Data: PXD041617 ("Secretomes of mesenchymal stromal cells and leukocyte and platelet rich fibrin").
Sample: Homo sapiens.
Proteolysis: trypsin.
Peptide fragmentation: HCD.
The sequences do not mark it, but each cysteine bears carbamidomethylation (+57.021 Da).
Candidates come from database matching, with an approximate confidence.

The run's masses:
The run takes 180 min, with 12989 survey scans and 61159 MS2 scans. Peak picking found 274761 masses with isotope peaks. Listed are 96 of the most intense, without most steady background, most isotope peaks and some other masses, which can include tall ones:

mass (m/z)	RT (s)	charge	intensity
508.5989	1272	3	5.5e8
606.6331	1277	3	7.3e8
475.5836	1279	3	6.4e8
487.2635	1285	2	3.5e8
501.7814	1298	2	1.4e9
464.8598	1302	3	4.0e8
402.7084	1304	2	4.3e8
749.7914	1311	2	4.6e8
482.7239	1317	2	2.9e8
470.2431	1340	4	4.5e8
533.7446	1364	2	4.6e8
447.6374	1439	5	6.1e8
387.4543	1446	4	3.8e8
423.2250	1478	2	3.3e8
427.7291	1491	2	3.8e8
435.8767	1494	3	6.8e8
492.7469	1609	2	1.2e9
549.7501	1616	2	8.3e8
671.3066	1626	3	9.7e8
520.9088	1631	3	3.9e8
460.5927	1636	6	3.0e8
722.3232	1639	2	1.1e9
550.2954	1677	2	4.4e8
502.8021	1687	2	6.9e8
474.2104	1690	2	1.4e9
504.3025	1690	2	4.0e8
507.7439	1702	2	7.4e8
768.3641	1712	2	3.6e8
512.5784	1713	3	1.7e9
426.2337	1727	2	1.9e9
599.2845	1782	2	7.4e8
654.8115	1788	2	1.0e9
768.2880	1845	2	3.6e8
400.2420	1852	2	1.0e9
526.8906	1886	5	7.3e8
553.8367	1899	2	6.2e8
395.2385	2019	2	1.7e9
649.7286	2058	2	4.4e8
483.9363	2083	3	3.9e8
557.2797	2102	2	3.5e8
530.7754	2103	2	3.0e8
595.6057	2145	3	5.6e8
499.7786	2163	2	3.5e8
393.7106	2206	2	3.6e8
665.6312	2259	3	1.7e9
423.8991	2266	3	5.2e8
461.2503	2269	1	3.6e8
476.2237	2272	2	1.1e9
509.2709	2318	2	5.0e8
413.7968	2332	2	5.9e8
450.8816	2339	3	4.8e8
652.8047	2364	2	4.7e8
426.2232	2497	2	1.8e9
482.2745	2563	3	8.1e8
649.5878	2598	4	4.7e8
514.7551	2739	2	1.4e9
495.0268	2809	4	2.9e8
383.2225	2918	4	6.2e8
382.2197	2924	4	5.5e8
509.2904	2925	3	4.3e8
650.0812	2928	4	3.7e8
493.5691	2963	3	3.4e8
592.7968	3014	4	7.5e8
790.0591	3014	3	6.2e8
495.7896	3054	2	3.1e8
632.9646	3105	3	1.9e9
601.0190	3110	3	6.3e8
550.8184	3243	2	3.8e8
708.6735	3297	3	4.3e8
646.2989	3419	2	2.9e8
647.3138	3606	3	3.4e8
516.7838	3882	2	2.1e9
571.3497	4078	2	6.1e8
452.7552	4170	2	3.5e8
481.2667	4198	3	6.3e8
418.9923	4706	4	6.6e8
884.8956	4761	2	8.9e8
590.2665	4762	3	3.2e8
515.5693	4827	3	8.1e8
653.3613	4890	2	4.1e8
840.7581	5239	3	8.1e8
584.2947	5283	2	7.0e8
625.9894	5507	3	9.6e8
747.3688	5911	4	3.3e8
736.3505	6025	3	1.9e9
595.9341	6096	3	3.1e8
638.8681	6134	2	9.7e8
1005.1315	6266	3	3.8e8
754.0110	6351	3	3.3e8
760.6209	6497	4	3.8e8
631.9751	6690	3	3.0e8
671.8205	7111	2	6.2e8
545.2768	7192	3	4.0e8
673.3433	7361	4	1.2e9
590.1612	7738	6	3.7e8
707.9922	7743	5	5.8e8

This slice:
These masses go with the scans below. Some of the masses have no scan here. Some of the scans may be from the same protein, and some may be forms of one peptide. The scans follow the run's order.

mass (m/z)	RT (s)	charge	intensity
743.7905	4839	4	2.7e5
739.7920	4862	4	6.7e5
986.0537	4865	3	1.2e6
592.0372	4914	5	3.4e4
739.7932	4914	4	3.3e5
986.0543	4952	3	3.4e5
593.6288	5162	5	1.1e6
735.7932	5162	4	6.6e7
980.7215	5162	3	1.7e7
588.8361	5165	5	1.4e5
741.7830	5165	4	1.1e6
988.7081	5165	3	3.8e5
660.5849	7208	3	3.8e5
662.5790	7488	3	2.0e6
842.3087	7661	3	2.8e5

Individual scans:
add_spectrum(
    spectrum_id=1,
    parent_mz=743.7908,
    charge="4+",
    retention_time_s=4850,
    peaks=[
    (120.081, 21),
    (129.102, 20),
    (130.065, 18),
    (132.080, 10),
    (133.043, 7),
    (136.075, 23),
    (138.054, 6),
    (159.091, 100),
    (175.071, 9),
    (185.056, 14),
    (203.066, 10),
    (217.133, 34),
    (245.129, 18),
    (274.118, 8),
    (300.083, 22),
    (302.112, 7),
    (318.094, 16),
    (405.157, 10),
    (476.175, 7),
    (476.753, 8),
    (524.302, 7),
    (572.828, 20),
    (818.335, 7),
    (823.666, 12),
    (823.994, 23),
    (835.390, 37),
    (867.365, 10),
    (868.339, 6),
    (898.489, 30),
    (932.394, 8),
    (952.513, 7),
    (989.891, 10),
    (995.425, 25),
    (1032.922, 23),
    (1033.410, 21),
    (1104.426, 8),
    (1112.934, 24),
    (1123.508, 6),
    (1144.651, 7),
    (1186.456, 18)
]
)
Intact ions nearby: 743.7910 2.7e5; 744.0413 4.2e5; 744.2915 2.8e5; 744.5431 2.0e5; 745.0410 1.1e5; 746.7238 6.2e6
Matches:
1. DSDWPFCSDEDW[Dioxidation]NYKCPSGCRMK	0.35
Ion assignments: [(120.081, "imm(F)"), (129.102, "y1-H2O"), (133.043, "imm(C(cam))"), (136.075, "imm(Y)"), (159.091, "imm(W)"), (175.071, "a2"), (185.056, "b2-H2O"), (203.066, "b2"), (217.133, "internal-PF-CO"), (245.129, "internal-PF"), (274.118, "internal-DW-CO"), (300.083, "b3-H2O"), (302.112, "internal-DW"), (318.094, "b3"), (405.157, "internal-PFC"), (823.666, "y19+++"), (823.994, "y19+++ M+1"), (835.390, "y7"), (867.365, "y13++"), (995.425, "y8"), (1032.922, "y16++"), (1104.426, "y17-NH3++"), (1112.934, "y17++"), (1123.508, "y9"), (1186.456, "y18++")]

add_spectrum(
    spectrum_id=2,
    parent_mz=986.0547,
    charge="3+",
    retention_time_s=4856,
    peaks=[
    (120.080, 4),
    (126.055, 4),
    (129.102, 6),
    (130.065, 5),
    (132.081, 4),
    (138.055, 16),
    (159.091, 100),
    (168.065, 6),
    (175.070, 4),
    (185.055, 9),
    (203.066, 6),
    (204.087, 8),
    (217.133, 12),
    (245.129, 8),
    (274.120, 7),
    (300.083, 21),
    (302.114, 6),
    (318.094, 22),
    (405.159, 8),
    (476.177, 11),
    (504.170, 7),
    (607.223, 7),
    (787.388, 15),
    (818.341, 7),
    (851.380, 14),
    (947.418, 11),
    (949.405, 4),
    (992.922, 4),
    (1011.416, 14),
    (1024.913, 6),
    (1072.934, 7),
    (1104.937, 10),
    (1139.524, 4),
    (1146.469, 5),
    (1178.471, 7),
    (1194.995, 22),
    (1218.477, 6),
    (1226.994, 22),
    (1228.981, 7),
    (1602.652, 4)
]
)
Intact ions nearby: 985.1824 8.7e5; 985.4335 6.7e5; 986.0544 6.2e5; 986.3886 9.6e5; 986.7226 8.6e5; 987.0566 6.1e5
Matches:
1. DSDWPFCSDEDWNYKCPSGCRM[Oxidation]K	0.90
Ion assignments: [(120.080, "imm(F)"), (129.102, "y1-H2O"), (159.091, "imm(W)"), (175.070, "a2"), (185.055, "b2-H2O"), (203.066, "b2"), (217.133, "internal-PF-CO"), (245.129, "internal-PF"), (274.120, "internal-DW-CO"), (300.083, "b3-H2O"), (302.114, "internal-DW"), (318.094, "b3"), (405.159, "internal-PFC"), (476.177, "a4"), (504.170, "b4"), (607.223, "internal-PFCSD"), (787.388, "y7-CH4SO"), (851.380, "y7"), (947.418, "y8-CH4SO"), (992.922, "y16-CH4SO++"), (1011.416, "y8"), (1024.913, "y16++"), (1072.934, "y17-CH4SO++"), (1104.937, "y17++"), (1139.524, "y9"), (1146.469, "y18-CH4SO++"), (1178.471, "y18++"), (1194.995, "y19-CH4SO++"), (1218.477, "y19-NH3++"), (1226.994, "y19++")]

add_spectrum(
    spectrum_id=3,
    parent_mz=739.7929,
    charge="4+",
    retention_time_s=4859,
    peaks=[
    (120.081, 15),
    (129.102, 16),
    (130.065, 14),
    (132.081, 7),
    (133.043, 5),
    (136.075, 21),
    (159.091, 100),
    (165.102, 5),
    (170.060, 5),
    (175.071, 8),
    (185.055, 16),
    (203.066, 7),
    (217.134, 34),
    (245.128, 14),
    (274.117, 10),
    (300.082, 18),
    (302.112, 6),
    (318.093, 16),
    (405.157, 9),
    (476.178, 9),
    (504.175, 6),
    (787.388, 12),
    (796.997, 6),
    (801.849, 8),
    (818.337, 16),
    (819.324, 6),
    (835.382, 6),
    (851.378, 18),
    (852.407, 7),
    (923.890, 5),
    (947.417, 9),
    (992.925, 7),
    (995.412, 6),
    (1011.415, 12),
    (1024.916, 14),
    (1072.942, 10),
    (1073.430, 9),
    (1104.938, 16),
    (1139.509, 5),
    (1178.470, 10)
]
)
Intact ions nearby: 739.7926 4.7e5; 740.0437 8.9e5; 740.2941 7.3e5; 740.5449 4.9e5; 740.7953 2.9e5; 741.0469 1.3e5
The same neutral mass as scan 2, at another charge and at about the same time. The peaks in common include scan 2's b3, b4, y7, y8, y9, y16++, y17++ and y18++.
Matches:
1. DSDWPFCSDEDWNYKCPSGCRM[Oxidation]K	0.99
Ion assignments: [(120.081, "imm(F)"), (129.102, "y1-H2O"), (133.043, "imm(C(cam))"), (136.075, "imm(Y)"), (159.091, "imm(W)"), (175.071, "a2"), (185.055, "b2-H2O"), (203.066, "b2"), (217.134, "internal-PF-CO"), (245.128, "internal-PF"), (274.117, "internal-DW-CO"), (300.082, "b3-H2O"), (302.112, "internal-DW"), (318.093, "b3"), (405.157, "internal-PFC"), (476.178, "a4"), (504.175, "b4"), (787.388, "y7-CH4SO"), (801.849, "y12++"), (818.337, "y19+++"), (851.378, "y7"), (923.890, "y14++"), (947.417, "y8-CH4SO"), (1011.415, "y8"), (1024.916, "y16++"), (1104.938, "y17++"), (1139.509, "y9"), (1178.470, "y18++")]

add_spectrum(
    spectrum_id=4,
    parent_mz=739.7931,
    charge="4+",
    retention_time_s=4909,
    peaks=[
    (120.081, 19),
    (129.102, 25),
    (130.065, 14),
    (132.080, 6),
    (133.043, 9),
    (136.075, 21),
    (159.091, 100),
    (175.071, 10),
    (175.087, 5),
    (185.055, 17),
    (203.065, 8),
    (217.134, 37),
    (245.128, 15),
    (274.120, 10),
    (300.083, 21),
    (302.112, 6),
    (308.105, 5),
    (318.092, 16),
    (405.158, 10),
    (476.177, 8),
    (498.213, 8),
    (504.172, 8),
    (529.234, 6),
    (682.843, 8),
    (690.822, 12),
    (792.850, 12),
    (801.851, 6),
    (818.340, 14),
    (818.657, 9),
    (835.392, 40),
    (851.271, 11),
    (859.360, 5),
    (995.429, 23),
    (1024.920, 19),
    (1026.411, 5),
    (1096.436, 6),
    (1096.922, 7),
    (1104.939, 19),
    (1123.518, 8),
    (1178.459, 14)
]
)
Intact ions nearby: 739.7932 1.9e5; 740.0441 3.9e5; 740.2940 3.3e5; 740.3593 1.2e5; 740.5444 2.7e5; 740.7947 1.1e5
Same precursor as scan 3. A modification may sit on another residue here, which would move the fragments between the two sites. Recurring here: that scan's b2, b3, b4, y12++, y16++, y17++, y18++ and y19+++.
Matches:
1. DSDWPFCSDEDW[Oxidation]NYKCPSGCRMK	0.99
Ion assignments: [(120.081, "imm(F)"), (129.102, "y1-H2O"), (133.043, "imm(C(cam))"), (136.075, "imm(Y)"), (159.091, "imm(W)"), (175.071, "a2"), (185.055, "b2-H2O"), (203.065, "b2"), (217.134, "internal-PF-CO"), (245.128, "internal-PF"), (274.120, "internal-DW-CO"), (300.083, "b3-H2O"), (302.112, "internal-DW"), (308.105, "internal-FC"), (318.092, "b3"), (405.158, "internal-PFC"), (476.177, "a4"), (498.213, "y8++"), (504.172, "b4"), (792.850, "y12-H2O++"), (801.851, "y12++"), (818.340, "y19+++"), (835.392, "y7"), (859.360, "y13++"), (995.429, "y8"), (1024.920, "y16++"), (1096.436, "y17-NH3++"), (1104.939, "y17++"), (1123.518, "y9"), (1178.459, "y18++")]

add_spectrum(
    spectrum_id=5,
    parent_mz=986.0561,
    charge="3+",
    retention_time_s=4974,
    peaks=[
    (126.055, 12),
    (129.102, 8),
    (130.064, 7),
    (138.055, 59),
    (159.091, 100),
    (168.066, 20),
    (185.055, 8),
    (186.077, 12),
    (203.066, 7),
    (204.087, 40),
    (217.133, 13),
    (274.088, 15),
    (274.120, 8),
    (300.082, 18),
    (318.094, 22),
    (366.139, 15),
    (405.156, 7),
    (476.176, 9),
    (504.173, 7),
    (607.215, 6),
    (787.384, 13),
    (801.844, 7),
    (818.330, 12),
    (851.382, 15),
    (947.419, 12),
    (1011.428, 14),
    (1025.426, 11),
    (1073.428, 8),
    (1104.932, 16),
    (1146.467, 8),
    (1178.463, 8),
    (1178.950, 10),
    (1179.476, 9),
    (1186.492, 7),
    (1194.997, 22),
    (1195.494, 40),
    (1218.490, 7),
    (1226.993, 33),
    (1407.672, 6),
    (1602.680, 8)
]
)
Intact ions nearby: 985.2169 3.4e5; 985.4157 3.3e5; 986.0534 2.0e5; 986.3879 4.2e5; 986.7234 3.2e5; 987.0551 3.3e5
The same neutral mass as scan 4, at another charge. A modification may sit on another residue here, which would move the fragments between the two sites. Recurring here: scan 4's b2, b3, b4, y12++, y17++ and y18++.
Matches:
1. DSDWPFCSDEDWNYKCPSGCRM[Oxidation]K	0.90
Ion assignments: [(129.102, "y1-H2O"), (159.091, "imm(W)"), (185.055, "b2-H2O"), (203.066, "b2"), (300.082, "b3-H2O"), (318.094, "b3"), (405.156, "internal-PFC"), (476.176, "a4"), (504.173, "b4"), (607.215, "internal-PFCSD"), (787.384, "y7-CH4SO"), (801.844, "y12++"), (851.382, "y7"), (947.419, "y8-CH4SO"), (1011.428, "y8"), (1104.932, "y17++"), (1146.467, "y18-CH4SO++"), (1178.463, "y18++"), (1194.997, "y19-CH4SO++"), (1195.494, "y19-CH4SO++ M+1"), (1218.490, "y19-NH3++"), (1226.993, "y19++"), (1602.680, "y12")]

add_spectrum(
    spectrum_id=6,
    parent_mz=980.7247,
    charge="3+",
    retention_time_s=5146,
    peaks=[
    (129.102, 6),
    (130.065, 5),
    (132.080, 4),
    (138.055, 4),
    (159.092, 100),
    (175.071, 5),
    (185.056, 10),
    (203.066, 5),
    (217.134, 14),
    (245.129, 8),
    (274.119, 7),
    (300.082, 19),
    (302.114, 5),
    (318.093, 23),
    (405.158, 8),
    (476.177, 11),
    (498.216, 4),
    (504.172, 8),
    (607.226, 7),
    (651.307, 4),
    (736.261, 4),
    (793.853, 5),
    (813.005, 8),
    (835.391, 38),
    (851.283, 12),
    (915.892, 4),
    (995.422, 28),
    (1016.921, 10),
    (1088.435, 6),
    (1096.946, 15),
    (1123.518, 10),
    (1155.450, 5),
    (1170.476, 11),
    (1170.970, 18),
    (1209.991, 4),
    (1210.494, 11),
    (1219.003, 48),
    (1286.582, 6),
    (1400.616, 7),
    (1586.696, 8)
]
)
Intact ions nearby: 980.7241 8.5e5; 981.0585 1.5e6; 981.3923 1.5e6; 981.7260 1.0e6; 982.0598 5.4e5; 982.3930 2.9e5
Relative to scan 2, this peptide measures about 15.99 Da lighter. Shared peaks include that scan's b2, b3 and b4. Shifted by that mass, divided by the ion's charge: that scan's y7 to 835.391, y8 to 995.422, y9 to 1123.518, y16++ to 1016.921, y17++ to 1096.946.
Matches:
1. DSDWPFCSDEDWNYKCPSGCRMK	0.99
Ion assignments: [(129.102, "y1-H2O"), (159.092, "imm(W)"), (175.071, "a2"), (185.056, "b2-H2O"), (203.066, "b2"), (217.134, "internal-PF-CO"), (245.129, "internal-PF"), (274.119, "internal-DW-CO"), (300.082, "b3-H2O"), (302.114, "internal-DW"), (318.093, "b3"), (405.158, "internal-PFC"), (476.177, "a4"), (498.216, "y8++"), (504.172, "b4"), (651.307, "y5"), (736.261, "internal-PFCSDE"), (793.853, "y12++"), (835.391, "y7"), (915.892, "y14++"), (995.422, "y8"), (1016.921, "y16++"), (1096.946, "y17++"), (1123.518, "y9"), (1170.476, "y18++"), (1170.970, "y18++ M+1"), (1209.991, "y19-H2O++"), (1210.494, "y19-NH3++"), (1219.003, "y19++"), (1286.582, "y10"), (1400.616, "y11"), (1586.696, "y12")]

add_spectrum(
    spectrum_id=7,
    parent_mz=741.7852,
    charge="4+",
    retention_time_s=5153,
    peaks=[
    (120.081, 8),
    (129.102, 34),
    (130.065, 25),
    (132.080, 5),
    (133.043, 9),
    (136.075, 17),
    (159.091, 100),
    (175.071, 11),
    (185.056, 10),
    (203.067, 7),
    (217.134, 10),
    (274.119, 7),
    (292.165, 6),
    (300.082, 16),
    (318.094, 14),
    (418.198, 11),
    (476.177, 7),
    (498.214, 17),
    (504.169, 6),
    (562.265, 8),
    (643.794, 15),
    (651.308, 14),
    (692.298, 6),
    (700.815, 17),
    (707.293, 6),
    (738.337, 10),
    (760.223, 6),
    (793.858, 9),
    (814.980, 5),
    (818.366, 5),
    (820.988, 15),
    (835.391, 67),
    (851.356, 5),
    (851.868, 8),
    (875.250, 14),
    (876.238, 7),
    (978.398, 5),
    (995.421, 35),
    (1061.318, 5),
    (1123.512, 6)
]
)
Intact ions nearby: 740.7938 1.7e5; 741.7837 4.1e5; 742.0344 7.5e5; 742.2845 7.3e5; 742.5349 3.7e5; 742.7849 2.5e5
Compared with scan 6, the neutral mass is about 23.96 Da heavier. The peaks in common include scan 6's b3, b4, y5, y7, y8, y8++, y9 and y12++.
Matches:
1. DSDWPFCSDEDWNYKCPSGCRMK and an aluminium ion in place of three protons (+23.958 Da), position not fixed by the fragments	0.90
Ion assignments: [(120.081, "imm(F)"), (129.102, "y1-H2O"), (133.043, "imm(C(cam))"), (136.075, "imm(Y)"), (159.091, "imm(W)"), (175.071, "a2"), (185.056, "b2-H2O"), (203.067, "b2"), (292.165, "internal-YK"), (300.082, "b3-H2O"), (318.094, "b3"), (418.198, "y7++"), (476.177, "a4"), (498.214, "y8++"), (504.169, "b4"), (562.265, "y9++"), (643.794, "y10++"), (651.308, "y5"), (692.298, "y11-NH3++"), (700.815, "y11++"), (738.337, "y6"), (760.223, "internal-PFCSD[Cation:Al]E"), (793.858, "y12++"), (818.366, "y7-NH3"), (820.988, "y19+++"), (835.391, "y7"), (851.356, "y13++"), (978.398, "y8-NH3"), (995.421, "y8"), (1123.512, "y9")]

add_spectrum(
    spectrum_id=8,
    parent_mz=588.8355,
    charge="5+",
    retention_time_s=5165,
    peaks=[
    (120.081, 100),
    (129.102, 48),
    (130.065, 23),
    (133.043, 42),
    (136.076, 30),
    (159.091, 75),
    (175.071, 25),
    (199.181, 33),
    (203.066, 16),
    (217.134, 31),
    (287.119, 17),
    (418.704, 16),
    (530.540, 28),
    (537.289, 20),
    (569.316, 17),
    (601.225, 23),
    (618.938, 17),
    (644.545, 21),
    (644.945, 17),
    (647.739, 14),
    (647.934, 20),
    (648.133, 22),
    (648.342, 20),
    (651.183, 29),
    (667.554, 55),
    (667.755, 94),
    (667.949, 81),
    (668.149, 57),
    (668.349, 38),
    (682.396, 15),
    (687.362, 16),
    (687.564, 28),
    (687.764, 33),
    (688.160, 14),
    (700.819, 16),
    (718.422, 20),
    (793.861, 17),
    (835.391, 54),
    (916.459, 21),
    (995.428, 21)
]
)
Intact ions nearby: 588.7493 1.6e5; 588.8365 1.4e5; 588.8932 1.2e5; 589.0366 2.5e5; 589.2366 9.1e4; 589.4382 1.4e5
Same neutral mass as scan 6, at another charge and at about the same time. The peaks in common include scan 6's b2, y7, y8 and y12++.
Matches:
1. DSDWPFCSDEDWNYKCPSGCRMK	0.90
Ion assignments: [(120.081, "imm(F)"), (129.102, "y1-H2O"), (133.043, "imm(C(cam))"), (136.076, "imm(Y)"), (159.091, "imm(W)"), (175.071, "a2"), (203.066, "b2"), (601.225, "b5"), (700.819, "y11++"), (793.861, "y12++"), (835.391, "y7"), (995.428, "y8")]

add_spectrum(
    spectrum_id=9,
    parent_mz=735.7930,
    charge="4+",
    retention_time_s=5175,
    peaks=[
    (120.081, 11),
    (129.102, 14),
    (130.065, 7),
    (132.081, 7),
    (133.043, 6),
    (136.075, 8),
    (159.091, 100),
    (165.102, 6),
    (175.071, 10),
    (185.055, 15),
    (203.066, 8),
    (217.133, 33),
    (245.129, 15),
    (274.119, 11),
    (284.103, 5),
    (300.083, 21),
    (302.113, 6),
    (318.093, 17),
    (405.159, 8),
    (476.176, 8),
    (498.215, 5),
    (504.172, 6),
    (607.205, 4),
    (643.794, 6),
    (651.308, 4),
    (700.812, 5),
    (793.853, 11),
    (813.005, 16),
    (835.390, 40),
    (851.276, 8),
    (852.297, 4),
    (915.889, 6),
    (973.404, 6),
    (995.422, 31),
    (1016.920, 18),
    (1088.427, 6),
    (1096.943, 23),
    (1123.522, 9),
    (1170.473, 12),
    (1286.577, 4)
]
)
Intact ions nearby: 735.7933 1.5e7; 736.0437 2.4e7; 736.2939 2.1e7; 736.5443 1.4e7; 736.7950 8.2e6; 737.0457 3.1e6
The same neutral mass as scan 8, in a different charge state and at about the same time. The peaks in common include scan 8's b2, y7, y8, y11++ and y12++.
Matches:
1. DSDWPFCSDEDWNYKCPSGCRMK	0.99
Ion assignments: [(120.081, "imm(F)"), (129.102, "y1-H2O"), (133.043, "imm(C(cam))"), (136.075, "imm(Y)"), (159.091, "imm(W)"), (175.071, "a2"), (185.055, "b2-H2O"), (203.066, "b2"), (217.133, "internal-PF-CO"), (245.129, "internal-PF"), (274.119, "internal-DW-CO"), (300.083, "b3-H2O"), (302.113, "internal-DW"), (318.093, "b3"), (405.159, "internal-PFC"), (476.176, "a4"), (498.215, "y8++"), (504.172, "b4"), (643.794, "y10++"), (651.308, "y5"), (700.812, "y11++"), (793.853, "y12++"), (813.005, "y19+++"), (835.390, "y7"), (915.889, "y14++"), (973.404, "y15++"), (995.422, "y8"), (1016.920, "y16++"), (1088.427, "y17-NH3++"), (1096.943, "y17++"), (1123.522, "y9"), (1170.473, "y18++"), (1286.577, "y10")]

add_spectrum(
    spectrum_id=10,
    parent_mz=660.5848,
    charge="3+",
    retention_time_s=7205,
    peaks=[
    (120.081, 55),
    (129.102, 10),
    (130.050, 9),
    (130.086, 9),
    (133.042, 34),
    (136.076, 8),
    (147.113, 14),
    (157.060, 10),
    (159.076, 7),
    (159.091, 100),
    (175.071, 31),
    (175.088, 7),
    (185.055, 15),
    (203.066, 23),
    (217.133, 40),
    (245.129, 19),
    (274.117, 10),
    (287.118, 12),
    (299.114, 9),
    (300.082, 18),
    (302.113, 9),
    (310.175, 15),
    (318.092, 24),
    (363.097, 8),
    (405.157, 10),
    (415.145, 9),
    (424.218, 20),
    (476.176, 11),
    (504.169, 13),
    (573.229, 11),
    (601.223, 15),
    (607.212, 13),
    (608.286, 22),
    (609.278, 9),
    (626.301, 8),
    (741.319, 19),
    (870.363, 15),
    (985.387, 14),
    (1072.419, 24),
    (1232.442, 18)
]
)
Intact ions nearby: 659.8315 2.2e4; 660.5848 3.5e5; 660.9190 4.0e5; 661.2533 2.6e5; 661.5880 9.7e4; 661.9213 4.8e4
Against scan 2, this peptide measures about 976.41 Da lighter. Shared peaks include that scan's b2, b3 and b4.
Matches:
1. DSDWPFCSDEDW[Oxidation]NYK	0.75
Ion assignments: [(120.081, "imm(F)"), (129.102, "y1-H2O"), (130.086, "y1-NH3"), (133.042, "imm(C(cam))"), (136.076, "imm(Y)"), (147.113, "y1"), (159.091, "imm(W)"), (175.071, "a2"), (185.055, "b2-H2O"), (203.066, "b2"), (217.133, "internal-PF-CO"), (245.129, "internal-PF"), (274.117, "internal-DW-CO"), (300.082, "b3-H2O"), (302.113, "internal-DW"), (310.175, "y2"), (318.092, "b3"), (363.097, "internal-CSD"), (405.157, "internal-PFC"), (424.218, "y3"), (476.176, "a4"), (504.169, "b4"), (573.229, "a5"), (601.223, "b5"), (607.212, "internal-PFCSD"), (741.319, "y5"), (870.363, "y6"), (985.387, "y7"), (1072.419, "y8"), (1232.442, "y9")]

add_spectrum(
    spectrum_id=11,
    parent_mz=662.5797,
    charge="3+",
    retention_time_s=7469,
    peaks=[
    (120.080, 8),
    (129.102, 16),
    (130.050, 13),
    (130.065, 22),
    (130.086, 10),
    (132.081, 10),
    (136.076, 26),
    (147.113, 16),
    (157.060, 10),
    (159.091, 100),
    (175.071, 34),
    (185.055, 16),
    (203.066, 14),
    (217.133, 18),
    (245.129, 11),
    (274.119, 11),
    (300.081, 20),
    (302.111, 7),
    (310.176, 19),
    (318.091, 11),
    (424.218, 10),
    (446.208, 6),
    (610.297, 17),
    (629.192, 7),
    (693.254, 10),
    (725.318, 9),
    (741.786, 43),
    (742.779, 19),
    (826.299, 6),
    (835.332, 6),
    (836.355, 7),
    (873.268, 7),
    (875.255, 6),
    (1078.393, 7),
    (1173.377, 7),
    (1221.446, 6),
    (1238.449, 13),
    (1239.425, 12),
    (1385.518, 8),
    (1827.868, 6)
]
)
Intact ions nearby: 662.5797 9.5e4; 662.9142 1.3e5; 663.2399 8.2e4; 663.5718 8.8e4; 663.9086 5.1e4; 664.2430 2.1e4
Relative to scan 9, the neutral mass is about 954.43 Da lighter. The peaks in common include that scan's b2 and b3. Moved by the same mass, divided by the ion's charge: that scan's y18++ to 693.254 (y10++ here).
Matches:
1. DSDWPFCSDEDWNYK, carrying a sodium ion in place of a proton (+21.982 Da) at an undetermined site	0.90
Ion assignments: [(120.080, "imm(F)"), (129.102, "y1-H2O"), (130.086, "y1-NH3"), (136.076, "imm(Y)"), (147.113, "y1"), (159.091, "imm(W)"), (175.071, "a2"), (185.055, "b2-H2O"), (203.066, "b2"), (217.133, "internal-PF-CO"), (245.129, "internal-PF"), (274.119, "internal-DW-CO"), (300.081, "b3-H2O"), (302.111, "internal-DW"), (310.176, "y2"), (318.091, "b3"), (424.218, "y3"), (610.297, "y4"), (693.254, "y10++"), (725.318, "y5"), (741.786, "y11++"), (826.299, "y12-NH3++"), (836.355, "y6-H2O"), (1078.393, "y8"), (1238.449, "y9"), (1385.518, "y10")]

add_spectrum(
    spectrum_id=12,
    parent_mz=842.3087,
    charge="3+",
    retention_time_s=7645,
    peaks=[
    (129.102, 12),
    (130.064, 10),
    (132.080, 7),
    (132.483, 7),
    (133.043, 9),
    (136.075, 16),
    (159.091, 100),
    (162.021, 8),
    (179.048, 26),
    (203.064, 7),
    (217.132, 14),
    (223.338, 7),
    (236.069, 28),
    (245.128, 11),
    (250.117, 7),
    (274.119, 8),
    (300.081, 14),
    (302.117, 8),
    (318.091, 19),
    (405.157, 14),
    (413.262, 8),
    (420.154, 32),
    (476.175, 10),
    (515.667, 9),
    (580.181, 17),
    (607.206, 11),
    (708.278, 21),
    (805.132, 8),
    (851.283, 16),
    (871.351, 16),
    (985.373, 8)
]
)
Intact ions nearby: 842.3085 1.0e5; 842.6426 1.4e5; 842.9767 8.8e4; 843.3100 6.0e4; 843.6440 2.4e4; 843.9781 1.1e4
Relative to scan 8, this peptide measures about 415.24 Da lighter. Recurring here: that scan's b2. Shifted by that mass: that scan's y7 to 420.154 (y4 here), y8 to 580.181 (y5 here).
Matches:
1. DSDWPFCSDEDWNYKCPSGC	0.90
Ion assignments: [(133.043, "imm(C(cam))"), (136.075, "imm(Y)"), (159.091, "imm(W)"), (179.048, "y1"), (203.064, "b2"), (217.132, "internal-PF-CO"), (236.069, "y2"), (245.128, "internal-PF"), (300.081, "b3-H2O"), (318.091, "b3"), (405.157, "internal-PFC"), (420.154, "y4"), (580.181, "y5"), (708.278, "y6"), (871.351, "y7"), (985.373, "y8")]

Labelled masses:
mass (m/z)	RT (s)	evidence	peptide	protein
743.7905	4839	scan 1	DSDWPFCSDEDW[Dioxidation]NYKCPSGCRMK (only a guess)	FGA, if the peptide is right
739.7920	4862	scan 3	DSDWPFCSDEDWNYKCPSGCRM[Oxidation]K	FGA
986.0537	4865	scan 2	DSDWPFCSDEDWNYKCPSGCRM[Oxidation]K	FGA
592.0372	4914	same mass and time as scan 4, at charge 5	DSDWPFCSDEDW[Oxidation]NYKCPSGCRMK	FGA
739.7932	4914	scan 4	DSDWPFCSDEDW[Oxidation]NYKCPSGCRMK	FGA
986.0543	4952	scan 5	DSDWPFCSDEDWNYKCPSGCRM[Oxidation]K	FGA
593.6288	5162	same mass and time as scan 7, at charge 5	DSDWPFCSDEDWNYKCPSGCRMK, carrying an aluminium ion in place of three protons (+23.958 Da) at an undetermined site	FGA
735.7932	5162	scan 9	DSDWPFCSDEDWNYKCPSGCRMK	FGA
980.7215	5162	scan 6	DSDWPFCSDEDWNYKCPSGCRMK	FGA
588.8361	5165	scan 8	DSDWPFCSDEDWNYKCPSGCRMK	FGA
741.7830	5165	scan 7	DSDWPFCSDEDWNYKCPSGCRMK with an aluminium ion in place of three protons (+23.958 Da); the site is not settled	FGA
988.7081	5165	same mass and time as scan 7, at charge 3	DSDWPFCSDEDWNYKCPSGCRMK and an aluminium ion in place of three protons (+23.958 Da), position not fixed by the fragments	FGA
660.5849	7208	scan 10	DSDWPFCSDEDW[Oxidation]NYK (uncertain)	FGA, if the peptide is right
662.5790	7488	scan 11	DSDWPFCSDEDWNYK + a sodium ion in place of a proton (+21.982 Da) (site open)	FGA
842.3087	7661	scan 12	DSDWPFCSDEDWNYKCPSGC	FGA

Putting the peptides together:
- Scans 2, 3, 4, 5, 6, 7, 8, 9, 11 and 12: 3 peptides of Fibrinogen alpha chain (FGA, P02671). These scans cover residues 49-71 of its 866 residues. Scans 1 and 10 may belong here too.